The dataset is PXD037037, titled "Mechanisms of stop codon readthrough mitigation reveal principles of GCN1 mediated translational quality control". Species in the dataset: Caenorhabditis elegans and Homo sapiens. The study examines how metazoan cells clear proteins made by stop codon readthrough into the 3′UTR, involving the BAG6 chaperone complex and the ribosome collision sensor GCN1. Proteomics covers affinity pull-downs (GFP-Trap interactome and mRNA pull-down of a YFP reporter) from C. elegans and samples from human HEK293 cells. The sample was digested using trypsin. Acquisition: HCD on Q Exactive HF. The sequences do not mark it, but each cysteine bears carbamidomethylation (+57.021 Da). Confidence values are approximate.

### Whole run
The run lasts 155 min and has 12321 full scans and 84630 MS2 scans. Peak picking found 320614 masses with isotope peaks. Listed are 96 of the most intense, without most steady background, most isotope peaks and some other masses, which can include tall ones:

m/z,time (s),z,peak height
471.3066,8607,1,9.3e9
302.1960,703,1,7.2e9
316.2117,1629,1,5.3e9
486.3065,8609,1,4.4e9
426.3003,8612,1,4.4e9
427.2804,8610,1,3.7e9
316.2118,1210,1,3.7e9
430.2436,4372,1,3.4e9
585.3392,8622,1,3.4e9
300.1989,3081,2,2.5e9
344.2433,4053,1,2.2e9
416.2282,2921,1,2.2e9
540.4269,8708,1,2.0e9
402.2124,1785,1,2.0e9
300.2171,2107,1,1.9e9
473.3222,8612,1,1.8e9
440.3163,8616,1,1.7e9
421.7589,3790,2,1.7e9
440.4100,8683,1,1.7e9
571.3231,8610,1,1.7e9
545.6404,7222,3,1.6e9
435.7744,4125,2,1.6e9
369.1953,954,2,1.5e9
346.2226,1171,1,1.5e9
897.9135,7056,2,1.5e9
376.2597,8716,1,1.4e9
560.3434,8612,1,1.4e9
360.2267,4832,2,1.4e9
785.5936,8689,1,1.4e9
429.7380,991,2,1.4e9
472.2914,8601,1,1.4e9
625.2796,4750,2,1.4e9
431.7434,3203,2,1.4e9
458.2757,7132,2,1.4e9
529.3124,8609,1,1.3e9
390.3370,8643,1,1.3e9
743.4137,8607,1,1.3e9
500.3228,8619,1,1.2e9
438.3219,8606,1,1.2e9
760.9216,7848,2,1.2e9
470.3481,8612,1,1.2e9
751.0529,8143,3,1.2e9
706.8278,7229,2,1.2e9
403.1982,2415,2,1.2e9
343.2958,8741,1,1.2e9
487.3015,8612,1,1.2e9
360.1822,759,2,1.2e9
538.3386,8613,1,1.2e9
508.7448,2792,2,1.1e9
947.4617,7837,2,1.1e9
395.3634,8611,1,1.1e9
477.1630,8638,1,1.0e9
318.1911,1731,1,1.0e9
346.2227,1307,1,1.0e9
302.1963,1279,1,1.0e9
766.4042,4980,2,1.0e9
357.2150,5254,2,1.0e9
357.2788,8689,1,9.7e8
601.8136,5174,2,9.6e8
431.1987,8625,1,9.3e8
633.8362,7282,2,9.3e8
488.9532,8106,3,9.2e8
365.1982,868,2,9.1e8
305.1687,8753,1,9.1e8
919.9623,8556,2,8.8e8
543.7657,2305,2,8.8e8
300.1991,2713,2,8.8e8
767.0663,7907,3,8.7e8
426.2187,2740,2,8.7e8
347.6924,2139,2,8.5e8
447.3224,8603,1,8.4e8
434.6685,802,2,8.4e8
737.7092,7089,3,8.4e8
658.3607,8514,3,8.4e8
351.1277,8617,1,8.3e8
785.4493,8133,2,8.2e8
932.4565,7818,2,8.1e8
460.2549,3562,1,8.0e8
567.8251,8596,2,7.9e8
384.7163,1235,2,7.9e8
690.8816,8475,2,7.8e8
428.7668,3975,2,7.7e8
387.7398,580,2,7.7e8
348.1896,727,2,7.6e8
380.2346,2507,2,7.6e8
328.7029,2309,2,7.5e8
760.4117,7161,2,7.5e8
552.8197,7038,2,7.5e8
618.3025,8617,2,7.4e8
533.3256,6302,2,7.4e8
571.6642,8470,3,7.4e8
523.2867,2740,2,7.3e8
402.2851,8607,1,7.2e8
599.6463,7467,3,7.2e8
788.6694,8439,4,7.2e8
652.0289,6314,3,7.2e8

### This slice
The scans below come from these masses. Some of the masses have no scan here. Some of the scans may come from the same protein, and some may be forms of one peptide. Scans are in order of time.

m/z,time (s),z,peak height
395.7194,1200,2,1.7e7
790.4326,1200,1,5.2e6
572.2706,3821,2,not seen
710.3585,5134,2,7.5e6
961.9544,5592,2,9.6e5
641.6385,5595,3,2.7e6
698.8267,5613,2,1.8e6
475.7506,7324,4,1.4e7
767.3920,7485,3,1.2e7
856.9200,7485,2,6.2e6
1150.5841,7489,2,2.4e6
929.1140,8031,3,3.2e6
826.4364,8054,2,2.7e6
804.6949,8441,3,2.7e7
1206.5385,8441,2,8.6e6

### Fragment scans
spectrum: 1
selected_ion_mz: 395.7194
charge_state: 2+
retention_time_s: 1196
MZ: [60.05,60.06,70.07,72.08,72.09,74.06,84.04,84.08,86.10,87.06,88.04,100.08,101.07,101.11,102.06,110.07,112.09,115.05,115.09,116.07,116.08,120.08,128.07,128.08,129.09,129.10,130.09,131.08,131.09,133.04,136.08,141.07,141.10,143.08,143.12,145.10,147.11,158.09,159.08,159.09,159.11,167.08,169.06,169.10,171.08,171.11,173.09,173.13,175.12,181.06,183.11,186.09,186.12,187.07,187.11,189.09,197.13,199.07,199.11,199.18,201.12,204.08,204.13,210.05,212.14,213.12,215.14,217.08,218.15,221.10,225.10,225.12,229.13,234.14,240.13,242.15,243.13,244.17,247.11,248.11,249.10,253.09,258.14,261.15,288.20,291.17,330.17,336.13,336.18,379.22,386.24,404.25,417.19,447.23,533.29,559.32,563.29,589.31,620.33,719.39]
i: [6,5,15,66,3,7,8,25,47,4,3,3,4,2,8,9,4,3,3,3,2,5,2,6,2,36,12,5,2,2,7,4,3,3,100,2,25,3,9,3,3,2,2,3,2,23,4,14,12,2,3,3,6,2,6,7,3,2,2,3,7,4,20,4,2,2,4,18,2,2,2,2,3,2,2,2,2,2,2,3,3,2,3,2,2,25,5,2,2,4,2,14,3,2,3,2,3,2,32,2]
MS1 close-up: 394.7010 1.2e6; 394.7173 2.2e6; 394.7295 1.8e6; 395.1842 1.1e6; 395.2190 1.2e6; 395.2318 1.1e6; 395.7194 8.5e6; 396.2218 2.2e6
Fragment assignments:
147.11	y1 +K
204.13	y2 +G
291.17	y3 +S
404.25	y4 +L
533.29	y5 +E
620.33	y6 +S
719.39	y7 +V
171.11	b2 +AV
258.14	b3 +S
129.10	y1-18
130.09	y1-17
186.12	y2-18
187.11	y2-17
386.24	y4-18
240.13	b3-18
143.12	a2
173.13	internal LS-28
183.11	internal LS-18
189.09	internal SE-28
199.07	internal SE-18
201.12	internal LS
215.14	internal EL-28
217.08	internal SE
225.12	internal EL-18
243.13	internal EL
330.17	internal SEL
417.19	internal SELS
60.05	S immonium
72.08	V immonium
84.04	E-18 immonium
84.08	K-17 immonium
86.10	L/I immonium
101.11	K immonium
102.06	E immonium
131.09	y1-17 iso1
Plausible peptides:
- AVSELSGK, probability 0.99
Source protein: Probable ATP-citrate synthase (acly-1, P53585)

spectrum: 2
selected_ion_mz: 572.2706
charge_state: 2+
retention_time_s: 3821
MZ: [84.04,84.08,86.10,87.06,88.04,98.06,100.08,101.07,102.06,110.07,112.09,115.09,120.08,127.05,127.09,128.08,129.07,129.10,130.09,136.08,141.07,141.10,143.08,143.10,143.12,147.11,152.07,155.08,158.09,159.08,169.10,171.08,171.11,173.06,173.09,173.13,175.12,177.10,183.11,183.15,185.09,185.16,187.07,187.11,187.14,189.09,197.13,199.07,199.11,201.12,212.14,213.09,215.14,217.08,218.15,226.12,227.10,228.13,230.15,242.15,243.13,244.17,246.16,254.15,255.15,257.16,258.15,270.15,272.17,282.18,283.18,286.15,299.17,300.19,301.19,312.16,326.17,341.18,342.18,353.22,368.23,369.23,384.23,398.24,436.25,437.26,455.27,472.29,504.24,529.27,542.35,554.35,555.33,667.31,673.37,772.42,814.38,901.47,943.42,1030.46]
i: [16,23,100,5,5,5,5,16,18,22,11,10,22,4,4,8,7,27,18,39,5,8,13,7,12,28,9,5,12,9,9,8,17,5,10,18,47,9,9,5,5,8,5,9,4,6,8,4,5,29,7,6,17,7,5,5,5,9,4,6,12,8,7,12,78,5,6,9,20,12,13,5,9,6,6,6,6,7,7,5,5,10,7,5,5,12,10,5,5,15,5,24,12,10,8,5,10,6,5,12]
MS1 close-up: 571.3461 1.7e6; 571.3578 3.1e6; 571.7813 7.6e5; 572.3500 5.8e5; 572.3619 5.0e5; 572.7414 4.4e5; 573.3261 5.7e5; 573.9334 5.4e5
Fragment assignments:
175.12	y1 +R
246.16	y2 +A
504.24	y4 +EE
667.31	y5 +Y
814.38	y6 +F
943.42	y7 +E
1030.46	y8 +S
201.12	b2 +IS
158.09	y1-17
183.11	b2-18
312.16	b3-18
173.13	a2
84.04	E-18 immonium
86.10	L/I immonium
102.06	E immonium
112.09	R-17 immonium
120.08	F immonium
136.08	Y immonium
Plausible peptides:
- ISEFYEEAR, probability 0.99
Source protein: Tyrosine-protein kinase receptor svh-2 (svh-2, H2KZU7)

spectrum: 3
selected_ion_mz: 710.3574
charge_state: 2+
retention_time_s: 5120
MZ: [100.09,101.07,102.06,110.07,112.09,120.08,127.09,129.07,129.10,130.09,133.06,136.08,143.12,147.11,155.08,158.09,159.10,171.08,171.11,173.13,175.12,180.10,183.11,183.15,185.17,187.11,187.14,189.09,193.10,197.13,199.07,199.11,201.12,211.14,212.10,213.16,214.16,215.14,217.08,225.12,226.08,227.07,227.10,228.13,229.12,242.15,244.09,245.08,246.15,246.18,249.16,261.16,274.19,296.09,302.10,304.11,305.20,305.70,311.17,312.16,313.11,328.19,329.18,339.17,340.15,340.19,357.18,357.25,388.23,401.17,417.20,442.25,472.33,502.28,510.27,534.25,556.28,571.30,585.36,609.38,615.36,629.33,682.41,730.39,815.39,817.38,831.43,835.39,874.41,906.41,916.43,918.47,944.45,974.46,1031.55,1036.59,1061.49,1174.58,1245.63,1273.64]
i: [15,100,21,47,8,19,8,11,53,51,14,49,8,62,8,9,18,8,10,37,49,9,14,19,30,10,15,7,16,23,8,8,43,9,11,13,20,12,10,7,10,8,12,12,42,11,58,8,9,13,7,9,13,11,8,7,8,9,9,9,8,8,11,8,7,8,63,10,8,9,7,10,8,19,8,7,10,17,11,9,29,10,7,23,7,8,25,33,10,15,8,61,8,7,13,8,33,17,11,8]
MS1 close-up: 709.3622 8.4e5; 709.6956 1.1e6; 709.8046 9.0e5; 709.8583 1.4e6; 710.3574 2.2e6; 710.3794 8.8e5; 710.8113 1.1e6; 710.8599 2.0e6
Fragment assignments: nothing assigned
Plausible peptides: not identified

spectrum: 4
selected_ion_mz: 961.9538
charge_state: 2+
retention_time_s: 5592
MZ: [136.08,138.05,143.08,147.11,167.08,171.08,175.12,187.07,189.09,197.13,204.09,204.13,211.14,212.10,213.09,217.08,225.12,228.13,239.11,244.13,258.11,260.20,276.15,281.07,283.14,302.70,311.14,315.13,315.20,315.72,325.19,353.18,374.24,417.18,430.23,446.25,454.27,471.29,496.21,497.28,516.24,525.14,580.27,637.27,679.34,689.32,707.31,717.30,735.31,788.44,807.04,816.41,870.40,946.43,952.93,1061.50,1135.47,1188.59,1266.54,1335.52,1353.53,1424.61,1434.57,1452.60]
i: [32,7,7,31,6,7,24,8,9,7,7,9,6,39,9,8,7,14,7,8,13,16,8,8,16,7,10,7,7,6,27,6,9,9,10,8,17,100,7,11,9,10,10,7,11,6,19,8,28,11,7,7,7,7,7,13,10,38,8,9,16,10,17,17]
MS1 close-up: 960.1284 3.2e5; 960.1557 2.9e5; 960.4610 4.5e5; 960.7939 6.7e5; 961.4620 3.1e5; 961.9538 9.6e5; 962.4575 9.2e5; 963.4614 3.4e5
Fragment assignments:
147.11	y1 +K
260.20	y2 +L
374.24	y3 +N
471.29	y4 +P
788.44	y7 +MSV
1188.59	y11
311.14	b2 +FY
735.31	b6
1135.47	b10
1353.53	b12 +MS
1452.60	b13 +V
454.27	y4-17
717.30	b6-18
1335.52	b12-18
283.14	a2
707.31	a6
1424.61	a13
952.93	parent-18^2+
171.08	internal TS-18
187.07	internal GE
189.09	internal TS
197.13	internal VP
212.10	internal PN
228.13	internal NL
239.11	internal TH
325.19	internal PNL
136.08	Y immonium
Plausible peptides:
- FYGETHPTSDMSVPNLK, probability 0.99
Source protein: Putative serine protease K12H4.7 (K12H4.7, P34528)

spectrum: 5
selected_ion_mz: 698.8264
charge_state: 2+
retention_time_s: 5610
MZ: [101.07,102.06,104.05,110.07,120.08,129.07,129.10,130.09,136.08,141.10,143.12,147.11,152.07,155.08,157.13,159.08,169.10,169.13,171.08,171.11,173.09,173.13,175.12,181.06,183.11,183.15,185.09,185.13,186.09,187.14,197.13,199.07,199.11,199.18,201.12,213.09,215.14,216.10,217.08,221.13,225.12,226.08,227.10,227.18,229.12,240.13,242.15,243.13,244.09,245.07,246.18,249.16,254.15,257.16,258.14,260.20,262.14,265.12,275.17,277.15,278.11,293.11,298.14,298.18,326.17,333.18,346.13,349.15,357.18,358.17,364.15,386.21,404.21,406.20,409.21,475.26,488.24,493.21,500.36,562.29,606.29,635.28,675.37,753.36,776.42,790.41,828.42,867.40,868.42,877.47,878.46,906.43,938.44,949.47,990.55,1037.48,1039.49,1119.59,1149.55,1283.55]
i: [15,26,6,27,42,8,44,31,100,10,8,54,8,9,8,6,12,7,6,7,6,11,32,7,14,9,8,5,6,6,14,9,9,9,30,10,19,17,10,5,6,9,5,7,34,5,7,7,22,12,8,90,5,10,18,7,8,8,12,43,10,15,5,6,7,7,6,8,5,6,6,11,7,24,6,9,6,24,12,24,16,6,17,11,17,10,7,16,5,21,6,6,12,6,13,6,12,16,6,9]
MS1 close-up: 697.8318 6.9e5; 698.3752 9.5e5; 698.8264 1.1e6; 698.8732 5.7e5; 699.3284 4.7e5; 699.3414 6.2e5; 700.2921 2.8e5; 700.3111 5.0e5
Fragment assignments:
147.11	y1 +K
262.14	y2 +D
333.18	y3 +A
493.21	y4 +C
606.29	y5 +L
753.36	y6 +F
867.40	y7 +N
938.44	y8 +A
1039.49	y9 +T
1283.55	y11 +DE
229.12	b2 +LD
129.10	y1-18
130.09	y1-17
201.12	a2
102.06	E immonium
120.08	F immonium
Plausible peptides:
- LDETANFLCADK, probability 0.99
Source protein: Probable ATP-citrate synthase (acly-1, P53585)

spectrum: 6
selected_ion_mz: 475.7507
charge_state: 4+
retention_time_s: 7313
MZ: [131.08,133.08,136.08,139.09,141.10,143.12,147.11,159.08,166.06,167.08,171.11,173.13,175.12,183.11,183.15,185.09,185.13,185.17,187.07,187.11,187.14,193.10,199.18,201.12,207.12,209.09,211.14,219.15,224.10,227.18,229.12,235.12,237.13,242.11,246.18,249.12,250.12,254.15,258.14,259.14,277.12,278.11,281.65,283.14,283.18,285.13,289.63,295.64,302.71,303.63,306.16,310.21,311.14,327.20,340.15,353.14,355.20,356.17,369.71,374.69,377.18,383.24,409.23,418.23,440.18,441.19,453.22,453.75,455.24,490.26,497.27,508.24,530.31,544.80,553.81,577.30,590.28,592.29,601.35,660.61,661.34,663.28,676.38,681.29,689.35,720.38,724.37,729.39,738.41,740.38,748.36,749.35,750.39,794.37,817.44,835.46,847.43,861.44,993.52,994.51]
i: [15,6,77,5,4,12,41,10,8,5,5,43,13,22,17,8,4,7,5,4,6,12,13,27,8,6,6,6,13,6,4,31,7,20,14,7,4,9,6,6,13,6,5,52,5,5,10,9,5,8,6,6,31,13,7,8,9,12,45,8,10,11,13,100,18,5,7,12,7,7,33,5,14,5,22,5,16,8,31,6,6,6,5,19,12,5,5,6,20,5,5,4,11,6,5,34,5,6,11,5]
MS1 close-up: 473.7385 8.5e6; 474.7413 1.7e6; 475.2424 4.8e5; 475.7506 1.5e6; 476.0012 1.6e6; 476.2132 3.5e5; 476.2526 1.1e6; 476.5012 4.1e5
Fragment assignments:
147.11	y1 +K
246.18	y2 +V
383.24	y3 +H
530.31	y4 +F
601.35	y5 +A
738.41	y6 +H
369.71	y6^2+
835.46	y7 +P
418.23	y7^2+
453.75	y8^2+ +A
993.52	y9 +S
497.27	y9^2+
553.81	y10^2+ +L
311.14	b2 +YF
440.18	b3 +E
681.29	b6 +PSG
794.37	b7 +L
544.80	y10-18^2+
663.28	b6-18
283.14	a2
131.08	internal SA-28
143.12	internal GL-28
159.08	internal SA
167.08	internal PS-18
171.11	internal GL
173.13	internal LS-28
183.11	internal LS-18
185.09	internal PS
199.18	internal LL-28
201.12	internal LS
207.12	internal PH-28
224.10	internal PSG-18
227.18	internal LL
235.12	internal PH
237.13	internal HV
242.11	internal PSG
249.12	internal FE-28
258.14	internal SGL
277.12	internal FE
285.13	internal FH
306.16	internal APH
355.20	internal PSGL
356.17	internal HAF
453.22	internal PHAF
455.24	internal AFHV
590.28	internal PHAFH
689.35	internal PHAFHV
136.08	Y immonium
Plausible peptides:
- YFEPSGLLSAPHAFHVK, probability 0.99
Source protein: Probable ATP-citrate synthase (acly-1, P53585)

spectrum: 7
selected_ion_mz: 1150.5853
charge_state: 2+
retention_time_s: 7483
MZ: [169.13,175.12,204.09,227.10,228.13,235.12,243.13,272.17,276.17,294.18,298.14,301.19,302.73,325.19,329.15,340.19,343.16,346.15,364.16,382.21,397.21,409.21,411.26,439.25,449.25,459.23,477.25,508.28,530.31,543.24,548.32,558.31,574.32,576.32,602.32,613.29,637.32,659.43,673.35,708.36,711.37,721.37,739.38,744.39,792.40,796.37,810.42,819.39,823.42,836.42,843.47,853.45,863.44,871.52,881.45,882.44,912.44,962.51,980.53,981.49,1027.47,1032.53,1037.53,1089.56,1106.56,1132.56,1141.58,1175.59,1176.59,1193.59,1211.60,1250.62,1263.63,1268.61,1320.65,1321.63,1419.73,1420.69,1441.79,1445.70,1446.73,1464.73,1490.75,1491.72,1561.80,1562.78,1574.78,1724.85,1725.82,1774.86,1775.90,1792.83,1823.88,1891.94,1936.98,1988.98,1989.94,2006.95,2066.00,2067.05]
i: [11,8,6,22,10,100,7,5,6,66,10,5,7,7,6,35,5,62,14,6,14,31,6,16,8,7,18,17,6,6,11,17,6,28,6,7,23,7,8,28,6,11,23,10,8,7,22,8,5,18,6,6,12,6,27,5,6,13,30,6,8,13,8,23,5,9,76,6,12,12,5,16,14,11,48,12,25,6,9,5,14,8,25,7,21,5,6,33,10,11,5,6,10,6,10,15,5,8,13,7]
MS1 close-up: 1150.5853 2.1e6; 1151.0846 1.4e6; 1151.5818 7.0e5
Fragment assignments:
294.18	y2 +FK
409.21	y3 +D
508.28	y4 +V
637.32	y5 +E
708.36	y6 +A
836.42	y7 +Q
1032.53	y9 +PV
1089.56	y10 +G
1176.59	y11 +S
1263.63	y12 +S
1320.65	y13 +G
1419.73	y14 +V
1490.75	y15 +A
1561.80	y16 +A
1724.85	y17 +Y
1936.98	y19 +LV
235.12	b2 +HP
364.16	b3 +E
477.25	b4 +L
576.32	b5 +V
739.38	b6 +Y
810.42	b7 +A
881.45	b8 +A
980.53	b9 +V
1037.53	b10 +G
1211.60	b12 +SS
1268.61	b13 +G
1464.73	b15 +PV
1891.94	b19
276.17	y2-18
819.39	y7-17
346.15	b3-18
459.23	b4-18
558.31	b5-18
721.37	b6-18
792.40	b7-18
863.44	b8-18
962.51	b9-18
1106.56	b11-18
1193.59	b12-18
1250.62	b13-18
1446.73	b15-18
1574.78	b16-18
823.42	b17-18^2+
1774.86	b18-18
1988.98	b20-18
1989.94	b20-17
449.25	a4
853.45	a8
1141.58	parent-18^2+
227.10	internal PE
228.13	internal VQ
243.13	internal EL
325.19	internal PVQ
329.15	internal QAE
340.19	internal PEL
382.21	internal GPVQ
439.25	internal PELV
602.32	internal PELVY
673.35	internal PELVYA
Plausible peptides:
- HPELVYAAVGSSGPVQAEVDFK, probability 0.99
Source protein: Putative serine protease K12H4.7 (K12H4.7, P34528)

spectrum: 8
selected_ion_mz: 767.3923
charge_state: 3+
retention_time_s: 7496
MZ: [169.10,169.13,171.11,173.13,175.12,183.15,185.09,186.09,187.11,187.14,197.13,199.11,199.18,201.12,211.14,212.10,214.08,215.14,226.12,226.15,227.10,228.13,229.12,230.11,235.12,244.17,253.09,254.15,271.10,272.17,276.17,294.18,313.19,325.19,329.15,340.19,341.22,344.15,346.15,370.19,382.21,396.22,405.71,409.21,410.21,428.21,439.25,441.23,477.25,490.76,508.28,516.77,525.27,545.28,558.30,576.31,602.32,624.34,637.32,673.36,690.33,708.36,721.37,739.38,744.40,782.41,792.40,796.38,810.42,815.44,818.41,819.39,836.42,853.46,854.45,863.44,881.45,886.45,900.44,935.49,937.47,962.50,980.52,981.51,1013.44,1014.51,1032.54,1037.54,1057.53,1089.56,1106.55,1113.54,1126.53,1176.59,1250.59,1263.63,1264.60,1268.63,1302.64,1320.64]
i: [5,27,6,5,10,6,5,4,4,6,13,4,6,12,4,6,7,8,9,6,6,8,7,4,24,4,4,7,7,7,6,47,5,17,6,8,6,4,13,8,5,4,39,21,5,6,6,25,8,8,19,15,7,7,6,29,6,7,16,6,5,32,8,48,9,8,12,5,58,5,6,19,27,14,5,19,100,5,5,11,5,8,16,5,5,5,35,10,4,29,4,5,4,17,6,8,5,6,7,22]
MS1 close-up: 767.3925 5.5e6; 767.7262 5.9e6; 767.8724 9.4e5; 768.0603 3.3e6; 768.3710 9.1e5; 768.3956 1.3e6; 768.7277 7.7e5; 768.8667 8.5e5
The same neutral mass as scan 7, at another charge and at about the same time. Shared peaks include scan 7's y5, y6, y7, y9, y10, y11, y12 and y13.
Fragment assignments:
294.18	y2 +FK
409.21	y3 +D
508.28	y4 +V
637.32	y5 +E
708.36	y6 +A
836.42	y7 +Q
935.49	y8 +V
1032.54	y9 +P
516.77	y9^2+
1089.56	y10 +G
545.28	y10^2+
1176.59	y11 +S
1263.63	y12 +S
1320.64	y13 +G
235.12	b2 +HP
477.25	b4 +EL
576.31	b5 +V
739.38	b6 +Y
370.19	b6^2+
810.42	b7 +A
405.71	b7^2+
881.45	b8 +A
441.23	b8^2+
980.52	b9 +V
490.76	b9^2+
1037.54	b10 +G
1268.63	b13 +SSG
276.17	y2-18
818.41	y7-18
819.39	y7-17
1302.64	y13-18
346.15	b3-18
558.30	b5-18
721.37	b6-18
792.40	b7-18
863.44	b8-18
937.47	b19-18^2+
853.46	a8
169.13	internal PV-28
171.11	internal AV
197.13	internal PV
199.11	internal PE-28
201.12	internal EV-28
227.10	internal PE
228.13	internal VQ
229.12	internal EV
254.15	internal GPV
325.19	internal PVQ
329.15	internal QAE
340.19	internal PEL
344.15	internal EVD
382.21	internal GPVQ
396.22	internal PVQA
428.21	internal VQAE
439.25	internal PELV
525.27	internal PVQAE
602.32	internal PELVY
624.34	internal PVQAEV
673.36	internal PELVYA
Plausible peptides:
- HPELVYAAVGSSGPVQAEVDFK, probability 0.99
Source protein: Putative serine protease K12H4.7 (K12H4.7, P34528)

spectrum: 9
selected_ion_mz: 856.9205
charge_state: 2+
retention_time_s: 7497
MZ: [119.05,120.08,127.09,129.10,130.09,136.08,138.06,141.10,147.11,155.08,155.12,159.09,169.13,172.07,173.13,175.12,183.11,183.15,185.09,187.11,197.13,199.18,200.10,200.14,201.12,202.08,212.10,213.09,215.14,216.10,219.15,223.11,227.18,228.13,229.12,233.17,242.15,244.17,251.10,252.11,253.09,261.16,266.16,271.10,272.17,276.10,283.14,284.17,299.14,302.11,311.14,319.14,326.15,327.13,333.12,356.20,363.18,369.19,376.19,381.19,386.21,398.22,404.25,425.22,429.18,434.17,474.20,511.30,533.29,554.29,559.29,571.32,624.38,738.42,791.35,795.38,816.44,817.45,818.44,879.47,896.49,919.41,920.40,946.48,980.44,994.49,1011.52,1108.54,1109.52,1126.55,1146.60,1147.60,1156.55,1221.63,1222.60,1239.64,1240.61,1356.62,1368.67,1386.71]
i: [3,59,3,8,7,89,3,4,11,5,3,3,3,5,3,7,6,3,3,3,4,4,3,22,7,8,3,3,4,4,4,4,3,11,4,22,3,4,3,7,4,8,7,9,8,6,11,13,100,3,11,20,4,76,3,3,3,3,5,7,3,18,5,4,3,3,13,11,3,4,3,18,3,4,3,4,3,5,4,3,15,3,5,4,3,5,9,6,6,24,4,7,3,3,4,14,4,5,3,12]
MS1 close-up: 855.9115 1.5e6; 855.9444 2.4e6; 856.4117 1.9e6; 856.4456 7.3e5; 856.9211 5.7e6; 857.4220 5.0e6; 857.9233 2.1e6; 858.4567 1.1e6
Fragment assignments:
147.11	y1 +K
284.17	y2 +H
398.22	y3 +N
511.30	y4 +L
624.38	y5 +L
738.42	y6 +N
896.49	y8 +GT
1011.52	y9 +D
1126.55	y10 +D
1239.64	y11 +L
1386.71	y12 +F
327.13	b2 +YY
474.20	b3 +F
129.10	y1-18
130.09	y1-17
266.16	y2-18
381.19	y3-17
879.47	y8-17
994.49	y9-17
1108.54	y10-18
1109.52	y10-17
1221.63	y11-18
1222.60	y11-17
299.14	a2
199.18	internal LL-28
200.14	internal NL-28
201.12	internal LD-28
216.10	internal TN
227.18	internal LL
228.13	internal NL
229.12	internal LD
233.17	internal FL-28
252.11	internal NH
261.16	internal FL
283.14	internal YF-28
311.14	internal YF
376.19	internal FLD
386.21	internal GTNL
120.08	F immonium
136.08	Y immonium
Plausible peptides:
- YYFLDDGTNLLNHK, probability 0.99
Source protein: Signal peptidase complex subunit 3 (spcs-3, P34525)

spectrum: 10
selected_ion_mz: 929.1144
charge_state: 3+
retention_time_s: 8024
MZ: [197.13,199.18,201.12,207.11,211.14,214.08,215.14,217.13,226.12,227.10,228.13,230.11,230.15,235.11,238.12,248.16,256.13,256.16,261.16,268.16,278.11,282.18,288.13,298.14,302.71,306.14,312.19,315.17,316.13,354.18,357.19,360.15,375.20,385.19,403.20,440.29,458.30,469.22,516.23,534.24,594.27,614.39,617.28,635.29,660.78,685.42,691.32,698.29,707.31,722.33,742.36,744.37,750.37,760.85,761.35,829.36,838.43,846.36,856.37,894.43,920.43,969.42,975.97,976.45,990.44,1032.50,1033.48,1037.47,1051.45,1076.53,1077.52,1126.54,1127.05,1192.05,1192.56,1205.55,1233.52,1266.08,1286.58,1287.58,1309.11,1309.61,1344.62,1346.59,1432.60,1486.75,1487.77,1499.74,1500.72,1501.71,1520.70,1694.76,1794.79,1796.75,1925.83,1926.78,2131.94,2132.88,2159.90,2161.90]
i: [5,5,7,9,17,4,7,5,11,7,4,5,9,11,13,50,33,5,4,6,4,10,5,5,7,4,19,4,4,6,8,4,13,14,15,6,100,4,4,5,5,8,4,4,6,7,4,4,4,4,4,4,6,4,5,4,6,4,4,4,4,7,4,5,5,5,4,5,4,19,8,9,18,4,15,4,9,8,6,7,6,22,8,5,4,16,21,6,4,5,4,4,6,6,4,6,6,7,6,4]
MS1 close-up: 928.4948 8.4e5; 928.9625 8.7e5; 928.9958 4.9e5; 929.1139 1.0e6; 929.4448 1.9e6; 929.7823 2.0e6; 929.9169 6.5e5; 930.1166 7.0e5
Fragment assignments:
248.16	y2 +TK
458.30	y4 +PI
614.39	y6 +GV
685.42	y7 +A
838.43	y15^2+
975.97	y17^2+ +CD
1032.50	y18^2+ +I
1126.54	y20^2+ +TS
1192.05	y21^2+ +M
1309.11	y23^2+ +SF
1344.62	y24^2+ +A
256.13	b3 +PAS
403.20	b4 +F
534.24	b5 +M
635.29	b6 +T
969.42	b17^2+
230.15	y2-18
440.29	y4-18
238.12	b3-18
385.19	b4-18
516.23	b5-18
617.28	b6-18
228.13	a3
375.20	a4
288.13	internal ASF-18
306.14	internal ASF
312.19	internal PIT
1127.05	y20^2+ iso1
Plausible peptides:
- PASFMTSICDERGEELNYAGVPITK, probability 0.99
Source protein: Probable ATP-citrate synthase (acly-1, P53585)

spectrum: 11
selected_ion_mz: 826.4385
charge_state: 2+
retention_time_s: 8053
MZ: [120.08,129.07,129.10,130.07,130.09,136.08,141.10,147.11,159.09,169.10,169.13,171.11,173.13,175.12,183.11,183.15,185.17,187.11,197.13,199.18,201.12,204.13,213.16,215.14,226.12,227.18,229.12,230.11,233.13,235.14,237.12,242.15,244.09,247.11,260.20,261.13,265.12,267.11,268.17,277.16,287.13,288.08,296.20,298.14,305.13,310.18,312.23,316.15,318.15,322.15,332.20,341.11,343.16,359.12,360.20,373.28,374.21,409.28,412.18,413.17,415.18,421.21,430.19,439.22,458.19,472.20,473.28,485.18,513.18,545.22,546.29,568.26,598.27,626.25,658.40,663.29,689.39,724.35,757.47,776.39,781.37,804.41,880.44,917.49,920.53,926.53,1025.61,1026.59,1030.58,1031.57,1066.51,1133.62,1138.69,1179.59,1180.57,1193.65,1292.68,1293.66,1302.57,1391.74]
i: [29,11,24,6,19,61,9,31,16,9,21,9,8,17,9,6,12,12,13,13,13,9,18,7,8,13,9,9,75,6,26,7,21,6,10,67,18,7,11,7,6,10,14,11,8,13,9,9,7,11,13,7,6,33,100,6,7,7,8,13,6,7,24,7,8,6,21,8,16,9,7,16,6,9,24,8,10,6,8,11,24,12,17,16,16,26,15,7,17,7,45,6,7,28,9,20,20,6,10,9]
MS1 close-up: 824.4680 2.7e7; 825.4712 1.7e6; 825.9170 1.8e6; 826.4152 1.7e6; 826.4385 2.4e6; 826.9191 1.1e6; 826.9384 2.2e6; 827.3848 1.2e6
Fragment assignments:
147.11	y1 +K
310.18	y2 +Y
439.22	y3 +E
568.26	y4 +E
724.35	y6 +GV
781.37	y7 +G
880.44	y8 +V
1066.51	y10 +GE
1179.59	y11 +L
1292.68	y12 +L
1391.74	y13 +V
261.13	b2 +M(ox)I
360.20	b3 +V
473.28	b4 +L
129.10	y1-18
130.09	y1-17
421.21	y3-18
197.13	b2-64
296.20	b3-64
409.28	b4-64
233.13	a2
332.20	a3
343.16	internal GEVG
415.18	internal GVEE
136.08	Y immonium
Plausible peptides:
- M(ox)IVLLGEVGGVEEYK, probability 0.99
Source protein: Probable ATP-citrate synthase (acly-1, P53585)
Likely co-fragmented peptide: AGDDVYLLDNSDLIK, 2+, precursor 825.92. Ions: b2 129.07, b3 244.09, y2 260.20, b4 359.12, y3 373.28, b5 458.19, y7 804.41, y8 917.49, y9 1030.58, y10 1193.65

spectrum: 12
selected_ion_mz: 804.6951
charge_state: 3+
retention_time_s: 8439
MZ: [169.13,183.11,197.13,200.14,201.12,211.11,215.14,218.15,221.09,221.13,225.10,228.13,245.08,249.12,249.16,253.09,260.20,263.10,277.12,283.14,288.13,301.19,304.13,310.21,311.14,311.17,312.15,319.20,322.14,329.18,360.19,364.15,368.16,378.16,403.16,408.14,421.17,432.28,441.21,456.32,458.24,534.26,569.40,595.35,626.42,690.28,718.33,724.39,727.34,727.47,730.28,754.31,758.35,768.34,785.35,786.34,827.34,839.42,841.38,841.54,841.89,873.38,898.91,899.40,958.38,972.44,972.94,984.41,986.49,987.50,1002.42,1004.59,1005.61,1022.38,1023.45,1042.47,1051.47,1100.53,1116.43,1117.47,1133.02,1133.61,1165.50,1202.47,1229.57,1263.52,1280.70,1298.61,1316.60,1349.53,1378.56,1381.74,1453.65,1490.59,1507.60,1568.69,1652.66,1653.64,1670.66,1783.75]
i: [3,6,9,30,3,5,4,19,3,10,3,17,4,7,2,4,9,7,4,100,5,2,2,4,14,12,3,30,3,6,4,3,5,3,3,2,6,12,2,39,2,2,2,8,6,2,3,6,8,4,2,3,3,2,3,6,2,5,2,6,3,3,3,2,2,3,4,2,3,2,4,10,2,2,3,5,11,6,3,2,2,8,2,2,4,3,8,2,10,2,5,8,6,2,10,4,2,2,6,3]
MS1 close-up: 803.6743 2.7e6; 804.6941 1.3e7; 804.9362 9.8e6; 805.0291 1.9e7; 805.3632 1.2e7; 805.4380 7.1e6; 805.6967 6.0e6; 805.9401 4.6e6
Fragment assignments:
218.15	y2 +AK
319.20	y3 +T
432.28	y4 +L
595.35	y5 +Y
724.39	y6 +E
839.42	y7 +D
986.49	y8 +F
1100.53	y9 +N
1229.57	y10 +E
1316.60	y11 +S
1453.65	y12 +H
727.34	y12^2+
1568.69	y13 +D
898.91	y15^2+ +DL
972.44	y16^2+ +F
1051.47	y18^2+ +GT
311.14	b2 +FY
368.16	b3 +G
200.14	y2-18
201.12	y2-17
301.19	y3-18
1298.61	y11-18
718.33	y12-18^2+
1042.47	y18-18^2+
1165.50	b10-18
1670.66	b14-18
283.14	a2
197.13	internal LT-18
215.14	internal LT
221.09	internal YG
221.13	internal TF-28
225.10	internal HS
245.08	internal DE
249.12	internal TF
253.09	internal DH
263.10	internal FD
364.15	internal TFD
408.14	internal DEY
421.17	internal GTFD
972.94	y16^2+ iso1
Plausible peptides:
- FYGTFDLDHSENFDEYLTAK, probability 0.99
Source protein: Fatty acid-binding protein homolog 2 (lbp-2, Q20224) (or a close relative)

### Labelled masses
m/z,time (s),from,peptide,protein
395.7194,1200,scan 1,AVSELSGK,acly-1
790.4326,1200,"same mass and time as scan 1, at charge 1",AVSELSGK,acly-1
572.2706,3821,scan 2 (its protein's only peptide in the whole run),ISEFYEEAR,svh-2 (rests on one peptide)
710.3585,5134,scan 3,unknown,-
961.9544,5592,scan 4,FYGETHPTSDMSVPNLK,K12H4.7
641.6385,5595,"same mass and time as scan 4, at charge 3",FYGETHPTSDMSVPNLK,K12H4.7
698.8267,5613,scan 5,LDETANFLCADK,acly-1
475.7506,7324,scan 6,YFEPSGLLSAPHAFHVK,acly-1
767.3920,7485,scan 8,HPELVYAAVGSSGPVQAEVDFK,K12H4.7
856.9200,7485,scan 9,YYFLDDGTNLLNHK,spcs-3
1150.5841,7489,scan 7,HPELVYAAVGSSGPVQAEVDFK,K12H4.7
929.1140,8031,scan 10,PASFMTSICDERGEELNYAGVPITK,acly-1
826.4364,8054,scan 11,M(ox)IVLLGEVGGVEEYK,acly-1
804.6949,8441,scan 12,FYGTFDLDHSENFDEYLTAK,lbp-2 (or a close relative)
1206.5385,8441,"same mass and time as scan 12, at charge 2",FYGTFDLDHSENFDEYLTAK,lbp-2 (or a close relative)

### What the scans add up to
- Scans 1, 5, 6, 10 and 11: 5 peptides of Probable ATP-citrate synthase (acly-1, P53585). These scans cover residues 5-12, 18-34, 222-233, 712-726 and 837-861 of its 1106 residues.
- Scans 4, 7 and 8: 2 peptides of Putative serine protease K12H4.7 (K12H4.7, P34528). These scans cover residues 135-151 and 200-221 of its 510 residues.